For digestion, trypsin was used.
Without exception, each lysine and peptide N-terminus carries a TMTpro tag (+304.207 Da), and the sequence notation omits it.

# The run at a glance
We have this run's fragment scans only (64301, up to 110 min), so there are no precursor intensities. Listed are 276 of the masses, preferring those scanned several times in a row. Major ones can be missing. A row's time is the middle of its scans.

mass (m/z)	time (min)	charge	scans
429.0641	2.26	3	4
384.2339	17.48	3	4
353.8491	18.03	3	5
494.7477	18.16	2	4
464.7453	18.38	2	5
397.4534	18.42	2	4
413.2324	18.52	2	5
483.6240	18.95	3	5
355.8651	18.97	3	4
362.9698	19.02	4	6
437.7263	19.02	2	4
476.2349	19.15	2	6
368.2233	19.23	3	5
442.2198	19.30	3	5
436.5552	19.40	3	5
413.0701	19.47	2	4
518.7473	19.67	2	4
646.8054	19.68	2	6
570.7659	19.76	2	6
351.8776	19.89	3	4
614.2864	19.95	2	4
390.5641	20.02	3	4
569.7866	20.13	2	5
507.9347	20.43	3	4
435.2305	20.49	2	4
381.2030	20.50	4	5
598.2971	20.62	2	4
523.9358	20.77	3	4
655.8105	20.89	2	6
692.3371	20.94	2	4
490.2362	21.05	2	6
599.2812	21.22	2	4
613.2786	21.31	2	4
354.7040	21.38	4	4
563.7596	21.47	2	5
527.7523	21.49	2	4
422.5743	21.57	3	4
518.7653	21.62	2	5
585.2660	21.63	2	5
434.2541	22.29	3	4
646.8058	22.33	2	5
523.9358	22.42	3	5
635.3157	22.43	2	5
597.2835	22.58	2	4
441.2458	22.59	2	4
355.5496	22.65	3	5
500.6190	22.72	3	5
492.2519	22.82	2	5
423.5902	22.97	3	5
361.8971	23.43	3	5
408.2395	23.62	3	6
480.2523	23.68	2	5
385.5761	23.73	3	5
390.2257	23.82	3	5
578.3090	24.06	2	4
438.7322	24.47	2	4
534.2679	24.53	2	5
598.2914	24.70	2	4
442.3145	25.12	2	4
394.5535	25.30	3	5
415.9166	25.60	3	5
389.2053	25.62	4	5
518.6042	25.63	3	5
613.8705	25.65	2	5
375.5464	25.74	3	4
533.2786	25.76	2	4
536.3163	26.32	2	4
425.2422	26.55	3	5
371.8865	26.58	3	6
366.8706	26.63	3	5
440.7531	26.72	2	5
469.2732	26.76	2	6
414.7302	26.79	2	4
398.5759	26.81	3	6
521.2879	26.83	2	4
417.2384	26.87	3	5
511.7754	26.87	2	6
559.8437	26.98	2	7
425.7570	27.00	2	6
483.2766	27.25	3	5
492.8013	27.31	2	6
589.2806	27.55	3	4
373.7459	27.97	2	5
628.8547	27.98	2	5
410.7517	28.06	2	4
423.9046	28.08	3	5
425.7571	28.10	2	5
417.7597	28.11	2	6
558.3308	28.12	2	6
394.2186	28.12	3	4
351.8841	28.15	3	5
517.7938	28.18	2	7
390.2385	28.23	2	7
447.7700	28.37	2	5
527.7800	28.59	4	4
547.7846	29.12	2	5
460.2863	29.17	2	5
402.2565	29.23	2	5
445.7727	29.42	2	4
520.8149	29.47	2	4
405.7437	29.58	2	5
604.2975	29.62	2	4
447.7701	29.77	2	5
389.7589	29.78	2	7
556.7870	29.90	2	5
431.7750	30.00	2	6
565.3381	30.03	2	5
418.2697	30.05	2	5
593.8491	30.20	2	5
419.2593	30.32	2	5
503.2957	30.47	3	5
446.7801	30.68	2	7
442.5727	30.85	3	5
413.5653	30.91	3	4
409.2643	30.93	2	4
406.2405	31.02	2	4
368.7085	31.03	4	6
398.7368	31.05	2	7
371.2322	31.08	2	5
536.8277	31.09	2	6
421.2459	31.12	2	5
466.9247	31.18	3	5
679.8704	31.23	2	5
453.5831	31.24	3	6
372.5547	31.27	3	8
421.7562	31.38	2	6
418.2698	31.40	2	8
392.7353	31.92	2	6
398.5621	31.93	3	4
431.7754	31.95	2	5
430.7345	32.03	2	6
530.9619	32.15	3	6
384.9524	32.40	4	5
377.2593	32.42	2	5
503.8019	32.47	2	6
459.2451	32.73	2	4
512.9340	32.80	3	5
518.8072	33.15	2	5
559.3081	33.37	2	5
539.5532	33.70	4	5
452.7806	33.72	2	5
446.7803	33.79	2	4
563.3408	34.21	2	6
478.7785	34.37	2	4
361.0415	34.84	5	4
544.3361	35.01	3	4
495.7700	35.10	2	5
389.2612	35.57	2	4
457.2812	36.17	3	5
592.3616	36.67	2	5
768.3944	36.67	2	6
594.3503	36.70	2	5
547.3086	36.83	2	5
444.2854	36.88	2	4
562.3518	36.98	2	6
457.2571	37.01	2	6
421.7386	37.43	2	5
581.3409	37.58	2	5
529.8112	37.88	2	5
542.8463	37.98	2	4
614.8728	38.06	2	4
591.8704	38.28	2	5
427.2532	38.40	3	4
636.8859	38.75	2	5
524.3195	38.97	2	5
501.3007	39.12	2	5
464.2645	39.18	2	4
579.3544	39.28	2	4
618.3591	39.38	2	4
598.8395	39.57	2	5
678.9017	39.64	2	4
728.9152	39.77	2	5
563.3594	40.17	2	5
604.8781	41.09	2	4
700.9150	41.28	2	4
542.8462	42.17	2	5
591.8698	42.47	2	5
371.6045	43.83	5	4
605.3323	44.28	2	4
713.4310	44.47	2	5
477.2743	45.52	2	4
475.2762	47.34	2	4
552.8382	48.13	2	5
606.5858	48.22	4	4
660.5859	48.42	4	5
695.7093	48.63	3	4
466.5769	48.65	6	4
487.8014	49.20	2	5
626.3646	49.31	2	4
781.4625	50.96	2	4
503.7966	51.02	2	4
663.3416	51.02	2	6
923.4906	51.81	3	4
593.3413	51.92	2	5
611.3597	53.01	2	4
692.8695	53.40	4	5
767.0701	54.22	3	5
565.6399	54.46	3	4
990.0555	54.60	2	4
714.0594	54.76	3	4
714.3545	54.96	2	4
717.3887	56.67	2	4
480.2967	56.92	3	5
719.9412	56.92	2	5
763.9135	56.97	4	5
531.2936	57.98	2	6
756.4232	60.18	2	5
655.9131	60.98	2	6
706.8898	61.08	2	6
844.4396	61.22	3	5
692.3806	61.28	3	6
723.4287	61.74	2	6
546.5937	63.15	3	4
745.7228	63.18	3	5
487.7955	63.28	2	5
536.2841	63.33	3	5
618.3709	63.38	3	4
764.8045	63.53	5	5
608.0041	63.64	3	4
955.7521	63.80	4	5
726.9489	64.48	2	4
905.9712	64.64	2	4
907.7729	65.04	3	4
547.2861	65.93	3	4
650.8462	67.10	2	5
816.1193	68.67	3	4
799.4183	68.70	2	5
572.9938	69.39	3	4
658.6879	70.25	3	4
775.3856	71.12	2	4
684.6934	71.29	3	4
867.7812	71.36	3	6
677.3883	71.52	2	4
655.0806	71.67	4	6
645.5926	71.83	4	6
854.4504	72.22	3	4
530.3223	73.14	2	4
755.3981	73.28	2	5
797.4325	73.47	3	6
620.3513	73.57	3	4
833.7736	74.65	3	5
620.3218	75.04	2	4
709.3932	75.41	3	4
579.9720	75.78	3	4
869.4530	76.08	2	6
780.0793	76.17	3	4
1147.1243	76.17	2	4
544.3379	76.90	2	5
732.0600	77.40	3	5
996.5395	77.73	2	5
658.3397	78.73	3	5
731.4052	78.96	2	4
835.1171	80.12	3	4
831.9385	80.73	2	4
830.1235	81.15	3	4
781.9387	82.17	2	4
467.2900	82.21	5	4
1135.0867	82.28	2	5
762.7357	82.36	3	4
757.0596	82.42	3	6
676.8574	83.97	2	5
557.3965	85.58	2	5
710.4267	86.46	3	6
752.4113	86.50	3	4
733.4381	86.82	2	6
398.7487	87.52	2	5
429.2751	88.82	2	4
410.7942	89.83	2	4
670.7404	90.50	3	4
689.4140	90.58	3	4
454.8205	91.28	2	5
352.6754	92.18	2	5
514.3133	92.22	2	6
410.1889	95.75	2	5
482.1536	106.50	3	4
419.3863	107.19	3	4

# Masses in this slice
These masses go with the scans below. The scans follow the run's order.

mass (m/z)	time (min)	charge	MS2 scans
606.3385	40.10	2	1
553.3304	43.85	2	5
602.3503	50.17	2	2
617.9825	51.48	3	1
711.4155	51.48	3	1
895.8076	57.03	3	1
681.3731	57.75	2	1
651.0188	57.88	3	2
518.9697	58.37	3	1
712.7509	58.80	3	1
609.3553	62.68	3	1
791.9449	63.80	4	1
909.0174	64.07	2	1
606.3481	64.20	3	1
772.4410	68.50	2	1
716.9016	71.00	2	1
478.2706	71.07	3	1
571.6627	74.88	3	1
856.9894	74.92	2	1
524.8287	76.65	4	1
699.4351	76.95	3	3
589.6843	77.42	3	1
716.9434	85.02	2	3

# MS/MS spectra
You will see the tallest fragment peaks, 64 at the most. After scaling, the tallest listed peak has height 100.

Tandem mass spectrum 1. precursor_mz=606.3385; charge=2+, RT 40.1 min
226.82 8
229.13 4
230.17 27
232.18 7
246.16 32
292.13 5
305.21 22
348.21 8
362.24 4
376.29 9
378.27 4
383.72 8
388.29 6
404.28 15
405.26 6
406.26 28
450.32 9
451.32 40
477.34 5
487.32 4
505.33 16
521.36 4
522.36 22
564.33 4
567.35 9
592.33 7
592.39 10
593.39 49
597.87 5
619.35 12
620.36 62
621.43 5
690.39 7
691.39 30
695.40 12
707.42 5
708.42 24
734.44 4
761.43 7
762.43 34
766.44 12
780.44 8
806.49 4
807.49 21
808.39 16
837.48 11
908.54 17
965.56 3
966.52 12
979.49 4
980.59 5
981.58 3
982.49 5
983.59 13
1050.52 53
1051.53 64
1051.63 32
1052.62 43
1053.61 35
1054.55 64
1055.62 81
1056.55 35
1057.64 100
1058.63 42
Fragment assignments:
246.16 → y(2) +AR
808.39 → y(7)
404.28 → b(1) +V
567.35 → b(2) +Y
695.40 → b(3) +Q
766.44 → b(4) +A
837.48 → b(5) +A
966.52 → b(6) +E
229.13 → y(2)-NH3
376.29 → a(1)
305.21 → whole tag
ID: VYQAAEAR
ID confidence: 90%

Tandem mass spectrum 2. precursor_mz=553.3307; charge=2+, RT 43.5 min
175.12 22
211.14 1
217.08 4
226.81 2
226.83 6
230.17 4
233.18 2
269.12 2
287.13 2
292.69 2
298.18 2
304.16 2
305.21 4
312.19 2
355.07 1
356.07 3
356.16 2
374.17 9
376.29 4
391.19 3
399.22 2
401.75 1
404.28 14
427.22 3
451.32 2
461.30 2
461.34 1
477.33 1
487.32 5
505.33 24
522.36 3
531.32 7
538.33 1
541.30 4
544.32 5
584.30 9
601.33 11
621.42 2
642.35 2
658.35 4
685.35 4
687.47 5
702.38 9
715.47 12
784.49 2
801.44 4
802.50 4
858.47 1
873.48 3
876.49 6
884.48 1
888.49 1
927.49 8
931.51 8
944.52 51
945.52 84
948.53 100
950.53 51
Fragment assignments:
175.12 → y(1) +R
304.16 → y(2) +E
391.19 → y(3) +S
601.33 → y(5) +PI
702.38 → y(6) +T
404.28 → b(1) +V
505.33 → b(2) +T
715.47 → b(4) +PI
802.50 → b(5) +S
287.13 → y(2)-NH3
374.17 → y(3)-NH3
584.30 → y(5)-NH3
685.35 → y(6)-NH3
487.32 → b(2)-H2O
784.49 → b(5)-H2O
376.29 → a(1)
477.33 → a(2)
687.47 → a(4)
544.32 → precursor-H2O(2+)
298.18 → int. PIS
312.19 → int. TPI
399.22 → int. TPIS
427.22 → int. PISE
305.21 → whole tag
ID: VTPISER
ID confidence: 95%

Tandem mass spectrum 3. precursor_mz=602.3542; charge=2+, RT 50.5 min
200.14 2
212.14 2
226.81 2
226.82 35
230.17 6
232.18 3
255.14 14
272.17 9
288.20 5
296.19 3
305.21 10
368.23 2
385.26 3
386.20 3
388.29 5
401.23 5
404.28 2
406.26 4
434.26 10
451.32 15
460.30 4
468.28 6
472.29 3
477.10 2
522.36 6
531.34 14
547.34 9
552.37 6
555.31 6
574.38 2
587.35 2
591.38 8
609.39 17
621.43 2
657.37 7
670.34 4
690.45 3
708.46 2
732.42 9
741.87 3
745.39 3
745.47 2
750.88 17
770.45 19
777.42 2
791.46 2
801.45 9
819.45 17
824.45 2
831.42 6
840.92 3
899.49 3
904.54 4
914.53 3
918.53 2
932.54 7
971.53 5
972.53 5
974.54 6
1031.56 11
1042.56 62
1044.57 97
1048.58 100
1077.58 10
Fragment assignments:
272.17 → y(2) +PR
385.26 → y(3) +L
472.29 → y(4) +S
657.37 → y(6) +GQ
770.45 → y(7) +L
434.26 → b(1) +E
547.34 → b(2) +L
732.42 → b(4) +GQ
819.45 → b(5) +S
932.54 → b(6) +L
255.14 → y(2)-NH3
368.23 → y(3)-NH3
801.45 → b(5)-H2O
914.53 → b(6)-H2O
406.26 → a(1)
791.46 → a(5)
904.54 → a(6)
305.21 → whole tag
ID: ELGQSLPR
ID confidence: 98%

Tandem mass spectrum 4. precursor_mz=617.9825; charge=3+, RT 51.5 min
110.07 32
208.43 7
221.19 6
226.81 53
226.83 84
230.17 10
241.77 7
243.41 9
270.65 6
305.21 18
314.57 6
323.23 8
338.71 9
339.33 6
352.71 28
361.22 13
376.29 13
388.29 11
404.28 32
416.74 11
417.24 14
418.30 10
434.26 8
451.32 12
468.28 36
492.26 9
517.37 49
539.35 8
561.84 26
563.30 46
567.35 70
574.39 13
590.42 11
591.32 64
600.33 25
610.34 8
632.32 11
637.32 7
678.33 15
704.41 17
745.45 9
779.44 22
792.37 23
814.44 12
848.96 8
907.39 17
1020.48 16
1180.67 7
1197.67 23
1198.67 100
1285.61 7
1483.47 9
Fragment assignments:
492.26 → y(4)
563.30 → y(5) +A
678.33 → y(6) +N[Deamidated]
792.37 → y(7) +N
907.39 → y(8) +D
1020.48 → y(9) +L
468.28 → b(1) +Y
567.35 → b(2) +V
704.41 → b(3) +H
352.71 → b(3)(2+)
416.74 → b(4)(2+) +Q
539.35 → a(2)
110.07 → imm H
305.21 → whole tag
ID: YVHQLDNN[Deamidated]ASVMR
ID confidence: 99%

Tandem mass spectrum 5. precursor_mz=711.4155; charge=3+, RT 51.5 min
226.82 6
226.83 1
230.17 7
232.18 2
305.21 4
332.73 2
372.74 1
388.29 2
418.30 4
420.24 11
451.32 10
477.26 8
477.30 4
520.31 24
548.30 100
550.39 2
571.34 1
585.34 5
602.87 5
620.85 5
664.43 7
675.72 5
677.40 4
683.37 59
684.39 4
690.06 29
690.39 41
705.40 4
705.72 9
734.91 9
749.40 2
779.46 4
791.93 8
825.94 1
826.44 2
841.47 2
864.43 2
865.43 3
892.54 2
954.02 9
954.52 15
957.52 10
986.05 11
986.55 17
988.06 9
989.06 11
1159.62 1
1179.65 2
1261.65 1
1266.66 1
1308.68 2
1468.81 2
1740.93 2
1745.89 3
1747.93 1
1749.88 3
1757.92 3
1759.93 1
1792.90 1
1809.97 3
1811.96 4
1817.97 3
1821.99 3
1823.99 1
Fragment assignments:
451.32 → y(1) +K
550.39 → y(2) +V
664.43 → y(3) +N
779.46 → y(4) +D
892.54 → y(5) +L
1179.65 → y(8) +SEA
477.30 → b(3)(2+) +TKD
585.34 → b(5)(2+) +SE
620.85 → b(6)(2+) +A
677.40 → b(7)(2+) +L
1468.81 → b(8) +D
734.91 → b(8)(2+)
791.93 → b(9)(2+) +N
841.47 → b(10)(2+) +V
305.21 → whole tag
ID: TKDSEALDNVK
ID confidence: 90%

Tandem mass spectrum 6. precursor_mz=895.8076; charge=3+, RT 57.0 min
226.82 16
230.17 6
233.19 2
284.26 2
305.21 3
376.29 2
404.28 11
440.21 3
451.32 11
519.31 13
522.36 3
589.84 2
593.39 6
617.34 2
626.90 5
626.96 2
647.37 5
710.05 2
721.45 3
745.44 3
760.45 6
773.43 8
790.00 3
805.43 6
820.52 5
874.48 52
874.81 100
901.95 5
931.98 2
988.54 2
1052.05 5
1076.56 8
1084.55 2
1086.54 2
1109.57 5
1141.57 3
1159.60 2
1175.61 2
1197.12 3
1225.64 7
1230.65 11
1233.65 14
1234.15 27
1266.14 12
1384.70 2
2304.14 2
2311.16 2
Fragment assignments:
451.32 → y(1) +K
522.36 → y(2) +A
593.39 → y(3) +A
721.45 → y(4) +Q
820.52 → y(5) +V
589.84 → y(8)(2+) +RSD
805.43 → y(12)(2+)
1141.57 → y(18)(2+)
404.28 → b(1) +V
519.31 → b(2) +D
647.37 → b(3) +Q
760.45 → b(4) +L
1076.56 → b(7) +SND
1175.61 → b(8) +V
773.43 → y(12)-CH4SO(2+)
1109.57 → y(18)-CH4SO(2+)
376.29 → a(1)
874.48 → precursor-CH4SO(3+)
305.21 → whole tag
874.81 → precursor-CH4SO(3+) M+1
ID: VDQLSNDVNAM[Oxidation]RSDVQAAK
ID confidence: 99%

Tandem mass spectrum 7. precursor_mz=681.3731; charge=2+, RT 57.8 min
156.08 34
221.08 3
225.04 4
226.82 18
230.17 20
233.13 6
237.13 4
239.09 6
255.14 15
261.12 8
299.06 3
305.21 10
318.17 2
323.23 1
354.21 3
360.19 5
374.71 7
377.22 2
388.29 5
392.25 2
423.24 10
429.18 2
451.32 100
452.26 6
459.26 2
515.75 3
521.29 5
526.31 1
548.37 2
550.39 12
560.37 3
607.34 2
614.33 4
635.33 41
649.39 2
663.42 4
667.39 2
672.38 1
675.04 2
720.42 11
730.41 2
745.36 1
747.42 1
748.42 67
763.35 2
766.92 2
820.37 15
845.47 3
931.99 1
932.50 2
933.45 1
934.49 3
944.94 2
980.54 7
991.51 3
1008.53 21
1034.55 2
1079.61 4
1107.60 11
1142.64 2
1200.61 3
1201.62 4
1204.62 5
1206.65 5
Fragment assignments:
156.08 → y(1) +H
255.14 → y(2) +V
354.21 → y(3) +V
614.33 → y(5) +PY
392.25 → b(1) +S
521.29 → b(2) +E
635.33 → b(3) +N
748.42 → b(4) +L
845.47 → b(5) +P
1008.53 → b(6) +Y
1107.60 → b(7) +V
237.13 → y(2)-H2O
730.41 → b(4)-H2O
991.51 → b(6)-NH3
607.34 → a(3)
720.42 → a(4)
980.54 → a(6)
1079.61 → a(7)
233.13 → int. PY-CO
261.12 → int. PY
360.19 → int. PYV
459.26 → int. PYVV
305.21 → whole tag
ID: SENLPYVVH
ID confidence: 99%

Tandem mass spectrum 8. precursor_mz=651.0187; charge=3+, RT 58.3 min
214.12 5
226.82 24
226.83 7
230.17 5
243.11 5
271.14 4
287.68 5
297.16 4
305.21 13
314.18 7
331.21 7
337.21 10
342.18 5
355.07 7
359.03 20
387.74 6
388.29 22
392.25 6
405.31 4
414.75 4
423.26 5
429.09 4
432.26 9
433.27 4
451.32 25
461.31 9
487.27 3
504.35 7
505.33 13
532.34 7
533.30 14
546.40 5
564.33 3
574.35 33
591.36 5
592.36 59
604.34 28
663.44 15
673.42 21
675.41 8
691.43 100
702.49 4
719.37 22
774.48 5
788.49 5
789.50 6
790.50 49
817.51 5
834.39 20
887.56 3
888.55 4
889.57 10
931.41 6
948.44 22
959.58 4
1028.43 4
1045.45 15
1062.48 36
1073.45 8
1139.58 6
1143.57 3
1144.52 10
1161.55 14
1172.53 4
Fragment assignments:
331.21 → y(3) +GVR
432.26 → y(4) +T
533.30 → y(5) +T
604.34 → y(6) +A
719.37 → y(7) +D
834.39 → y(8) +D
948.44 → y(9) +N
1062.48 → y(10) +N
1161.55 → y(11) +V
392.25 → b(1) +S
505.33 → b(2) +I
592.36 → b(3) +S
691.43 → b(4) +V
790.50 → b(5) +V
889.57 → b(6) +V
314.18 → y(3)-NH3
931.41 → y(9)-NH3
1045.45 → y(10)-NH3
1144.52 → y(11)-NH3
574.35 → b(3)-H2O
673.42 → b(4)-H2O
663.44 → a(4)
214.12 → int. VN
305.21 → whole tag
ID: SISVVVNNDDATTGVR
ID confidence: 99%

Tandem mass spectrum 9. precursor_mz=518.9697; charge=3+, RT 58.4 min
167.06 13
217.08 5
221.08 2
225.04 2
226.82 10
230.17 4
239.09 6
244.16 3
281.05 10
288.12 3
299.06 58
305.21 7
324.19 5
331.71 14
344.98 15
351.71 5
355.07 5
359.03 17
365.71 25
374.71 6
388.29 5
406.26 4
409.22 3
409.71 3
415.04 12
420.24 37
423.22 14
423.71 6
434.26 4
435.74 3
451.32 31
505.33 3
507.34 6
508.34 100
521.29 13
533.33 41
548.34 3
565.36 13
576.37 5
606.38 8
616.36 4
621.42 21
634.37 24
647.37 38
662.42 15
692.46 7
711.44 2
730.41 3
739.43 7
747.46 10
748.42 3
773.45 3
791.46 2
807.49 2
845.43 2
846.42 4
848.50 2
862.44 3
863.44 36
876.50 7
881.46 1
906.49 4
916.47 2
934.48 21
Fragment assignments:
451.32 → y(1) +K
508.34 → y(2) +G
621.42 → y(3) +L
692.46 → y(4) +A
807.49 → y(5) +D
420.24 → b(1) +D
533.33 → b(2) +L
647.37 → b(3) +N
748.42 → b(4) +T
863.44 → b(5) +D
934.48 → b(6) +A
730.41 → b(4)-H2O
845.43 → b(5)-H2O
846.42 → b(5)-NH3
916.47 → b(6)-H2O
505.33 → a(2)
906.49 → a(6)
217.08 → int. TD
288.12 → int. TDA
305.21 → whole tag
ID: DLNTDALGK
ID confidence: 99%

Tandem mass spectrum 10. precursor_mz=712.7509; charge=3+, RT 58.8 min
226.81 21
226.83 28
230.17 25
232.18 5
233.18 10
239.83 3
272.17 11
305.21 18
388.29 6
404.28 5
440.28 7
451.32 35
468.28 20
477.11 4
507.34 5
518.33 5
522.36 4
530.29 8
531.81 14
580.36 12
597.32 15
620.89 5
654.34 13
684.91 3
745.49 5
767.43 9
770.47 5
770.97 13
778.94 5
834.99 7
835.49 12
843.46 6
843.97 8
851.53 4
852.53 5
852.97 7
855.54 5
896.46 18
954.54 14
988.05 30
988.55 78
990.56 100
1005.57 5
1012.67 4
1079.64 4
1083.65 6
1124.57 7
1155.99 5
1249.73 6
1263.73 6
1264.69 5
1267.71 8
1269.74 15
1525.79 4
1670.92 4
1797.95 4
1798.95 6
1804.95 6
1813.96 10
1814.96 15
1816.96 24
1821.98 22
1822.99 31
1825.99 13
Fragment assignments:
451.32 → y(1) +K
580.36 → y(2) +E
1012.67 → y(3) +K
620.89 → y(5)(2+) +VE
770.47 → y(8)(2+) +GLE
834.99 → y(9)(2+) +E
468.28 → b(1) +Y
597.32 → b(2) +E
654.34 → b(3) +G
767.43 → b(4) +L
896.46 → b(5) +E
1124.57 → b(7) +VE
778.94 → b(8)(2+) +K
843.46 → b(9)(2+) +E
440.28 → a(1)
305.21 → whole tag
835.49 → y(9)(2+) M+1
843.97 → b(9)(2+) M+1
ID: YEGLEVEKEK
ID confidence: 99%

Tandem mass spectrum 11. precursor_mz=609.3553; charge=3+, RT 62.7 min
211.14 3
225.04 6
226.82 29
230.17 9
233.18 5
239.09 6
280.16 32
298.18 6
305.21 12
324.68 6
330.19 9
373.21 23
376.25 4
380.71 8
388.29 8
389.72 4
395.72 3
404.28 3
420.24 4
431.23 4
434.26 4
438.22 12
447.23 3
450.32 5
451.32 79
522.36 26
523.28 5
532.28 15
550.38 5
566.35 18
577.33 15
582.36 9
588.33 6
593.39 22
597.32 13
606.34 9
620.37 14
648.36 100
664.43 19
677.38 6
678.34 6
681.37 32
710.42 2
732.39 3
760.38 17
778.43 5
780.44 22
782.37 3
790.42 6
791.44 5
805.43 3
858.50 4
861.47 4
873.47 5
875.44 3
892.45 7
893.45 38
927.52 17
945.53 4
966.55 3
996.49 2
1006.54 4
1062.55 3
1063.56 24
Fragment assignments:
451.32 → y(1) +K
522.36 → y(2) +A
593.39 → y(3) +A
664.43 → y(4) +A
420.24 → b(1) +D
606.34 → b(3) +VS
677.38 → b(4) +A
778.43 → b(5) +T
893.45 → b(6) +D
1006.54 → b(7) +L
1063.56 → b(8) +G
588.33 → b(3)-H2O
875.44 → b(6)-H2O
305.21 → whole tag
ID: DVSATDLGVAAAK
ID confidence: 99%

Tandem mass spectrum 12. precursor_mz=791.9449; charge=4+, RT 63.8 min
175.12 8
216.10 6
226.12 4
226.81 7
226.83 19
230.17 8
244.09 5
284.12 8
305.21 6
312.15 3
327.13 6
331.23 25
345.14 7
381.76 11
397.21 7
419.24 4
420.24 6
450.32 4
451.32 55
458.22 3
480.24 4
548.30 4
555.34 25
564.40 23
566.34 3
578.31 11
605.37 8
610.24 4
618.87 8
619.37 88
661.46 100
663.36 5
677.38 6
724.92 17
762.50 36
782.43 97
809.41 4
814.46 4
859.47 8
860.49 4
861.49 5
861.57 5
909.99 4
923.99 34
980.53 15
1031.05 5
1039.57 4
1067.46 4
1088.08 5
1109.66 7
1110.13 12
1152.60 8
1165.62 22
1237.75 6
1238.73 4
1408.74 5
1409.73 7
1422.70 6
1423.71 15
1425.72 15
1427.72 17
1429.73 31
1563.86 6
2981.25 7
Fragment assignments:
451.32 → y(1) +K
564.40 → y(2) +I
661.46 → y(3) +P
331.23 → y(3)(2+)
762.50 → y(4) +T
381.76 → y(4)(2+)
861.57 → y(5) +V
578.31 → b(3) +TGD
677.38 → b(4) +V
555.34 → b(5)(2+) +K
1237.75 → b(6) +Q
619.37 → b(6)(2+)
724.92 → b(8)(2+) +PN
1563.86 → b(9) +D
782.43 → b(9)(2+)
859.47 → b(11)(2+) +PG
923.99 → b(12)(2+) +E
980.53 → b(13)(2+) +I
1031.05 → b(14)(2+) +T
1088.08 → b(15)(2+) +N
1152.60 → b(16)(2+) +E
216.10 → int. TN
226.12 → int. QP
244.09 → int. NE
284.12 → int. PGE
327.13 → int. PND
345.14 → int. TNE
397.21 → int. PGEI
458.22 → int. EITN
610.24 → int. PNDPGE
305.21 → whole tag
ID: TGDVKQPNDPGEITNEVTPIK
ID confidence: 99%

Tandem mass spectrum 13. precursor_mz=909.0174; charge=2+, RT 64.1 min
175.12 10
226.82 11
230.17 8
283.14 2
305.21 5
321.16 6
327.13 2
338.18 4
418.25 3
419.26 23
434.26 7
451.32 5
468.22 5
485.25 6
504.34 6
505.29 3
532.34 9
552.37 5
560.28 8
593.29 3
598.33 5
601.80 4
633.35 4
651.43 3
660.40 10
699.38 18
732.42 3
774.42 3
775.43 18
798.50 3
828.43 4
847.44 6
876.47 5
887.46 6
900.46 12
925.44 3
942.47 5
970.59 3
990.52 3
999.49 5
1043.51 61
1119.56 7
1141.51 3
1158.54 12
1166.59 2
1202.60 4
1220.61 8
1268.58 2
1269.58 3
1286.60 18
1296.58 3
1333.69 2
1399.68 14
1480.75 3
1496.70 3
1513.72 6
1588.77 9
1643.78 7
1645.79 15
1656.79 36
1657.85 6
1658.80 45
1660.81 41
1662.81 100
Fragment assignments:
451.32 → y(1) +K
552.37 → y(2) +T
651.43 → y(3) +V
798.50 → y(4) +F
970.59 → y(6) +AT
434.26 → b(1) +E
505.29 → b(2) +A
633.35 → b(4) +GA
732.42 → b(5) +V
847.44 → b(6) +D
1166.59 → b(9) +ATF
900.46 → b(7)-H2O
305.21 → whole tag
ID: EAGAVDATFVTK
ID confidence: 90%
Probably co-isolated: NIQDTNETLFYR (2+), giving y(1) 175.12, y(2) 338.18, y(3) 485.25, b(2) 532.34, y(4) 598.33, b(3) 660.40, y(5) 699.38, b(4) 775.43, y(6) 828.43, b(5) 876.47, y(7) 942.47, b(6) 990.52, y(8) 1043.51, b(7) 1119.56, y(9) 1158.54, b(8) 1220.61, y(10) 1286.60, b(9) 1333.69, y(11) 1399.68, b(10) 1480.75

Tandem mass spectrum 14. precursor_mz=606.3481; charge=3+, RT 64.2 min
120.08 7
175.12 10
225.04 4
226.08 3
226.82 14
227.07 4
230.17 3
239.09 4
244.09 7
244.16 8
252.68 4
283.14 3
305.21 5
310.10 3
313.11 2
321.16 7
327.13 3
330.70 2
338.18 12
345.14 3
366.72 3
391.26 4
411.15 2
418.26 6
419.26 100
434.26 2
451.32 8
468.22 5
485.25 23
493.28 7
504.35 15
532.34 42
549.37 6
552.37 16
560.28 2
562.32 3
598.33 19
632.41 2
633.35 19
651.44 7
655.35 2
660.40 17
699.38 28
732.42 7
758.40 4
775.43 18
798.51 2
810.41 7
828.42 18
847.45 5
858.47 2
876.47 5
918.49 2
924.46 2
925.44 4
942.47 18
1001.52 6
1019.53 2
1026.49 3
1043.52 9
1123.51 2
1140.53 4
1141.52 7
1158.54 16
The same neutral mass as scan 13, in a different charge state and at about the same time. Shared peaks include scan 13's b(1), b(4), b(5), b(6), y(1), y(2), y(3) and y(4).
Fragment assignments:
451.32 → y(1) +K
552.37 → y(2) +T
651.44 → y(3) +V
798.51 → y(4) +F
434.26 → b(1) +E
562.32 → b(3) +AG
633.35 → b(4) +A
732.42 → b(5) +V
847.45 → b(6) +D
918.49 → b(7) +A
1019.53 → b(8) +T
1001.52 → b(8)-H2O
120.08 → imm F
305.21 → whole tag
ID: EAGAVDATFVTK
ID confidence: 90%
Probably co-isolated: NIQDTNETLFYR (3+), giving y(1) 175.12, y(2) 338.18, y(3) 485.25, b(2) 532.34, y(4) 598.33, b(3) 660.40, y(5) 699.38, b(4) 775.43, y(6) 828.42, b(5) 876.47, y(7) 942.47, y(8) 1043.52, y(9) 1158.54

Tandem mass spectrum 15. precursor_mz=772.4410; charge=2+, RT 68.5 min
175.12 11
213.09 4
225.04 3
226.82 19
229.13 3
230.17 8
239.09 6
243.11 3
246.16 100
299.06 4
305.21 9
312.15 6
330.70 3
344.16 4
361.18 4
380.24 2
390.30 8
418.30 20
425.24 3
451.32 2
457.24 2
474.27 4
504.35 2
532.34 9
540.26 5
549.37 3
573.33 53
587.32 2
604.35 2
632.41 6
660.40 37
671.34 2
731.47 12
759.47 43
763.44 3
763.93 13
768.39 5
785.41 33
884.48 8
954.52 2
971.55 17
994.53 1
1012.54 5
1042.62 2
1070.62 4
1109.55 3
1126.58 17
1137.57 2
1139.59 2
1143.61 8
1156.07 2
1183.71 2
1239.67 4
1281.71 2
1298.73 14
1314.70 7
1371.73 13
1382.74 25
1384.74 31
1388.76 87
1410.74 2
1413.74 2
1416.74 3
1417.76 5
Fragment assignments:
175.12 → y(1) +R
246.16 → y(2) +A
361.18 → y(3) +D
474.27 → y(4) +I
573.33 → y(5) +V
785.41 → y(7) +PD
884.48 → y(8) +V
1012.54 → y(9) +Q
1126.58 → y(10) +N
418.30 → b(1) +L
532.34 → b(2) +N
660.40 → b(3) +Q
759.47 → b(4) +V
971.55 → b(6) +PD
1070.62 → b(7) +V
1183.71 → b(8) +I
1298.73 → b(9) +D
229.13 → y(2)-NH3
344.16 → y(3)-NH3
457.24 → y(4)-NH3
671.34 → y(6)-NH3
768.39 → y(7)-NH3
994.53 → y(9)-H2O
1109.55 → y(10)-NH3
954.52 → b(6)-NH3
1281.71 → b(9)-NH3
390.30 → a(1)
504.35 → a(2)
632.41 → a(3)
731.47 → a(4)
1042.62 → a(7)
763.44 → precursor-H2O(2+)
763.93 → precursor-NH3(2+)
213.09 → int. PD
243.11 → int. NQ
312.15 → int. VPD
425.24 → int. PDVI
540.26 → int. PDVID
305.21 → whole tag
ID: LNQVPDVIDAR
ID confidence: 99%

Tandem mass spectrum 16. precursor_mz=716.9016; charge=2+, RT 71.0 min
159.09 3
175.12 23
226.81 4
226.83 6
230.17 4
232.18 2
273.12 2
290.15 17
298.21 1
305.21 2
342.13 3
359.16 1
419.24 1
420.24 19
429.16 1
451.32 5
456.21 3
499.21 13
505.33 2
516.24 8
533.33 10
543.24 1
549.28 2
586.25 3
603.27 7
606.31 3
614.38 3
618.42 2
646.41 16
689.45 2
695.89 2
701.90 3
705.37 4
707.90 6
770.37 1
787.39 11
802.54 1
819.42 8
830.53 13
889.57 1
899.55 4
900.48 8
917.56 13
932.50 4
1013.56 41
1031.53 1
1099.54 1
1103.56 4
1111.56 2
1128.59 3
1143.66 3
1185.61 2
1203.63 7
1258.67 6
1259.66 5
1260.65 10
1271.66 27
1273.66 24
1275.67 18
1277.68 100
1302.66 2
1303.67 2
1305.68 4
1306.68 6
Fragment assignments:
175.12 → y(1) +R
290.15 → y(2) +D
516.24 → y(4) +PE
603.27 → y(5) +S
787.39 → y(7) +AL
900.48 → y(8) +L
1013.56 → y(9) +L
420.24 → b(1) +D
533.33 → b(2) +L
646.41 → b(3) +L
830.53 → b(5) +AL
917.56 → b(6) +S
1143.66 → b(8) +PE
1258.67 → b(9) +D
273.12 → y(2)-NH3
499.21 → y(4)-NH3
586.25 → y(5)-NH3
770.37 → y(7)-NH3
899.55 → b(6)-H2O
505.33 → a(2)
618.42 → a(3)
802.54 → a(5)
889.57 → a(6)
707.90 → precursor-H2O(2+)
298.21 → int. LLA
342.13 → int. PED
429.16 → int. SPED
305.21 → whole tag
ID: DLLALSPEDR
ID confidence: 99%
Probably co-isolated: EDGVNIWGDGSTYK (3+), giving y(1) 451.32, b(2) 549.28, b(3) 606.31, y(2) 614.38, b(4) 705.37, b(5) 819.42, b(6) 932.50, y(7) 1031.53

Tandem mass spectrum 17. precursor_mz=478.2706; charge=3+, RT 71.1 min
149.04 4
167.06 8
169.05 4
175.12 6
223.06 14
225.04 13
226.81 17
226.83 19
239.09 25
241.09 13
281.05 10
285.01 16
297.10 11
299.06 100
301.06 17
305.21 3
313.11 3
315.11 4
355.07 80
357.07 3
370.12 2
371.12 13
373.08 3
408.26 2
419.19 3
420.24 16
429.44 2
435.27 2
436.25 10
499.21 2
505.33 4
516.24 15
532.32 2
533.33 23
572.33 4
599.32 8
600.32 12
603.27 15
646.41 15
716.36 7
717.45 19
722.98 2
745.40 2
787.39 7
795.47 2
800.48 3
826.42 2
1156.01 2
Same neutral mass as scan 16, at another charge and at about the same time. The peaks in common include scan 16's b(1), b(2), b(3), y(1), y(4), y(5) and y(7).
Fragment assignments:
175.12 → y(1) +R
419.19 → y(3) +ED
516.24 → y(4) +P
603.27 → y(5) +S
716.36 → y(6) +L
787.39 → y(7) +A
420.24 → b(1) +D
533.33 → b(2) +L
646.41 → b(3) +L
717.45 → b(4) +A
499.21 → y(4)-NH3
505.33 → a(2)
305.21 → whole tag
ID: DLLALSPEDR
ID confidence: 99%

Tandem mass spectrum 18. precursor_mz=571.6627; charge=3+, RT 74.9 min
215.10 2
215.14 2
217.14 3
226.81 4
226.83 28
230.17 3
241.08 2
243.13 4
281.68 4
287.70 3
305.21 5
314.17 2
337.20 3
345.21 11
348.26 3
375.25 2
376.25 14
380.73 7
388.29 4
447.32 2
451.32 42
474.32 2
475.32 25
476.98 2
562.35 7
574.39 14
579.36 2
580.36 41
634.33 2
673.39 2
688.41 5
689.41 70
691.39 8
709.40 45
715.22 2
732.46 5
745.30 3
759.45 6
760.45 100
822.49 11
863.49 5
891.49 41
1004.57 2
Fragment assignments:
451.32 → y(1) +K
580.36 → y(2) +E
709.40 → y(3) +E
822.49 → y(4) +I
376.25 → b(1) +A
475.32 → b(2) +V
574.39 → b(3) +V
689.41 → b(4) +D
760.45 → b(5) +A
891.49 → b(6) +M
1004.57 → b(7) +I
562.35 → y(2)-H2O
281.68 → y(2)-H2O(2+)
691.39 → y(3)-H2O
348.26 → a(1)
447.32 → a(2)
732.46 → a(5)
863.49 → a(6)
215.10 → int. VD
215.14 → int. IE-CO
243.13 → int. IE
314.17 → int. VVD
305.21 → whole tag
ID: AVVDAMIEEK
ID confidence: 99%

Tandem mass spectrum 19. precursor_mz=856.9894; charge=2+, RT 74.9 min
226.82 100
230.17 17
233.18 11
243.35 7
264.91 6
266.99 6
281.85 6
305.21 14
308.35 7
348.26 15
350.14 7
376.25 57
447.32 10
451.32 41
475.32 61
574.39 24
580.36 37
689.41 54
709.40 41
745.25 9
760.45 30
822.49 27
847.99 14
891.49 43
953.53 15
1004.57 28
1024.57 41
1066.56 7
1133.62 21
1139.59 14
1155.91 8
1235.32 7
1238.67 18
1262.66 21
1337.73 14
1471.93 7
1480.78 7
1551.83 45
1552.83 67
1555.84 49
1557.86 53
The same neutral mass as scan 18, at another charge and at about the same time. The peaks in common include that scan's b(4), b(5), b(6), b(7), y(1), y(2), y(3) and y(4).
Fragment assignments:
451.32 → y(1) +K
580.36 → y(2) +E
709.40 → y(3) +E
822.49 → y(4) +I
953.53 → y(5) +M
1024.57 → y(6) +A
1139.59 → y(7) +D
1238.67 → y(8) +V
1337.73 → y(9) +V
376.25 → b(1) +A
475.32 → b(2) +V
574.39 → b(3) +V
689.41 → b(4) +D
760.45 → b(5) +A
891.49 → b(6) +M
1004.57 → b(7) +I
1133.62 → b(8) +E
1262.66 → b(9) +E
348.26 → a(1)
447.32 → a(2)
847.99 → precursor-H2O(2+)
305.21 → whole tag
ID: AVVDAMIEEK
ID confidence: 99%

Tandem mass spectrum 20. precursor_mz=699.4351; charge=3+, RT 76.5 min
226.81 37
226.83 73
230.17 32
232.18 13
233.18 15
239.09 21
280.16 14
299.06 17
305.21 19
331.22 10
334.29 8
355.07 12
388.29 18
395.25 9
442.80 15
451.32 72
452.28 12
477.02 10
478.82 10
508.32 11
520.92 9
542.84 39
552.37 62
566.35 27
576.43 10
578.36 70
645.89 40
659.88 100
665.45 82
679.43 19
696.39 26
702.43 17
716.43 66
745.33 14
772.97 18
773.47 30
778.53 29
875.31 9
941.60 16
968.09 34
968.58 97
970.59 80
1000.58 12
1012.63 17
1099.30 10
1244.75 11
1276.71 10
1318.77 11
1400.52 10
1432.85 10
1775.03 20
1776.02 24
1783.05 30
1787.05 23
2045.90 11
Fragment assignments:
451.32 → y(1) +K
552.37 → y(2) +T
665.45 → y(3) +L
778.53 → y(4) +I
941.60 → y(5) +Y
1012.63 → y(6) +A
452.28 → b(1) +F
442.80 → b(2)(2+) +K
542.84 → b(4)(2+) +AE
578.36 → b(5)(2+) +A
1318.77 → b(6) +Y
659.88 → b(6)(2+)
716.43 → b(7)(2+) +I
772.97 → b(8)(2+) +L
305.21 → whole tag
773.47 → b(8)(2+) M+1
ID: FKAEAYILTK
ID confidence: 99%

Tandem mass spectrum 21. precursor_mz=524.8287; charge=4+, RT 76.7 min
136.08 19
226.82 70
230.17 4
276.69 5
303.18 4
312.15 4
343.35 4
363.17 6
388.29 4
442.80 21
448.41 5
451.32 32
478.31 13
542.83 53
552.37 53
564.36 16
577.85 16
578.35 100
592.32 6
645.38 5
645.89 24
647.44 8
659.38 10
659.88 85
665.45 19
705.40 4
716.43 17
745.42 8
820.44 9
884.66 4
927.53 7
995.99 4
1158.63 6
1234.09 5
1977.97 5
The same neutral mass as scan 20, in a different charge state and at about the same time. The peaks in common include scan 20's b(2)(2+), b(4)(2+), b(5)(2+), b(6)(2+), b(7)(2+), y(1), y(2) and y(3).
Fragment assignments:
451.32 → y(1) +K
552.37 → y(2) +T
276.69 → y(2)(2+)
665.45 → y(3) +L
442.80 → b(2)(2+) +FK
478.31 → b(3)(2+) +A
542.83 → b(4)(2+) +E
578.35 → b(5)(2+) +A
659.88 → b(6)(2+) +Y
716.43 → b(7)(2+) +I
647.44 → y(3)-H2O
136.08 → imm Y
ID: FKAEAYILTK
ID confidence: 99%

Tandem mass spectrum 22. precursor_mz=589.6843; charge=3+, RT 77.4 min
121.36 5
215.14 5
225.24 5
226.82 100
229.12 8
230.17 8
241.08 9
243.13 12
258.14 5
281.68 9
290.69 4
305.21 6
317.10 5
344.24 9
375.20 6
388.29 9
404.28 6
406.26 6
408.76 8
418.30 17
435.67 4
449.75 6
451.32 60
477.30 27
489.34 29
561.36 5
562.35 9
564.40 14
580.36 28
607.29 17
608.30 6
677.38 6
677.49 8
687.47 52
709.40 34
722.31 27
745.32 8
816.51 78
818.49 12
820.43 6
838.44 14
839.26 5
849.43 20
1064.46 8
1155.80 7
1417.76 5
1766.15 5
Fragment assignments:
451.32 → y(1) +K
580.36 → y(2) +E
290.69 → y(2)(2+)
709.40 → y(3) +E
838.44 → y(4) +E
418.30 → b(1) +L
489.34 → b(2) +A
687.47 → b(4) +VV
816.51 → b(5) +E
562.35 → y(2)-H2O
281.68 → y(2)-H2O(2+)
820.43 → y(4)-H2O
215.14 → int. EL-CO
229.12 → int. VE
243.13 → int. EL
305.21 → whole tag
ID: LAVVELEEEK
ID confidence: 99%

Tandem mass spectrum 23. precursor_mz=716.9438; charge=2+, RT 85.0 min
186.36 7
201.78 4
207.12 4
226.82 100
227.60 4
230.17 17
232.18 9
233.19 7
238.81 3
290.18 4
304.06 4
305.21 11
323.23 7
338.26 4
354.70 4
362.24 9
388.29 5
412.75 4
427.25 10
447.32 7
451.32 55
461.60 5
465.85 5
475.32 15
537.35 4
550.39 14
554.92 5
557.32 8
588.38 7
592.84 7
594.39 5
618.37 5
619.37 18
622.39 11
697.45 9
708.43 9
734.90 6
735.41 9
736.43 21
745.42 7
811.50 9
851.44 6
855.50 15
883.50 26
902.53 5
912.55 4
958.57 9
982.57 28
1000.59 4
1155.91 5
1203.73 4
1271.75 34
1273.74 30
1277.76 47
Fragment assignments:
451.32 → y(1) +K
550.39 → y(2) +V
697.45 → y(3) +F
811.50 → y(4) +N
958.57 → y(5) +F
362.24 → b(1) +G
475.32 → b(2) +L
622.39 → b(3) +F
736.43 → b(4) +N
883.50 → b(5) +F
982.57 → b(6) +V
447.32 → a(2)
594.39 → a(3)
855.50 → a(5)
708.43 → precursor-NH3(2+)
305.21 → whole tag
ID: GLFNFVK
ID confidence: 99%

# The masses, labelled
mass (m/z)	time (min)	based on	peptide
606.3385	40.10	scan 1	VYQAAEAR
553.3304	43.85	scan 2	VTPISER
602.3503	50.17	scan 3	ELGQSLPR
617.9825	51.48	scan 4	YVHQLDNN[Deamidated]ASVMR
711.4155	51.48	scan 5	TKDSEALDNVK
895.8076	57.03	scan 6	VDQLSNDVNAM[Oxidation]RSDVQAAK
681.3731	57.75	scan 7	SENLPYVVH
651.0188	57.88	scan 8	SISVVVNNDDATTGVR
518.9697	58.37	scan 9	DLNTDALGK
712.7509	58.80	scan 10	YEGLEVEKEK
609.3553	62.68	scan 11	DVSATDLGVAAAK
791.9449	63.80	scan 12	TGDVKQPNDPGEITNEVTPIK
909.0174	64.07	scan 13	EAGAVDATFVTK
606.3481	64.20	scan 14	EAGAVDATFVTK
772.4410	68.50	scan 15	LNQVPDVIDAR
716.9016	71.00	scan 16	DLLALSPEDR
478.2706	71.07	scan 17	DLLALSPEDR
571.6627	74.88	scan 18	AVVDAMIEEK
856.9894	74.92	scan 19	AVVDAMIEEK
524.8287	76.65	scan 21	FKAEAYILTK
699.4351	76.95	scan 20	FKAEAYILTK
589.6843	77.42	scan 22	LAVVELEEEK
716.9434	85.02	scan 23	GLFNFVK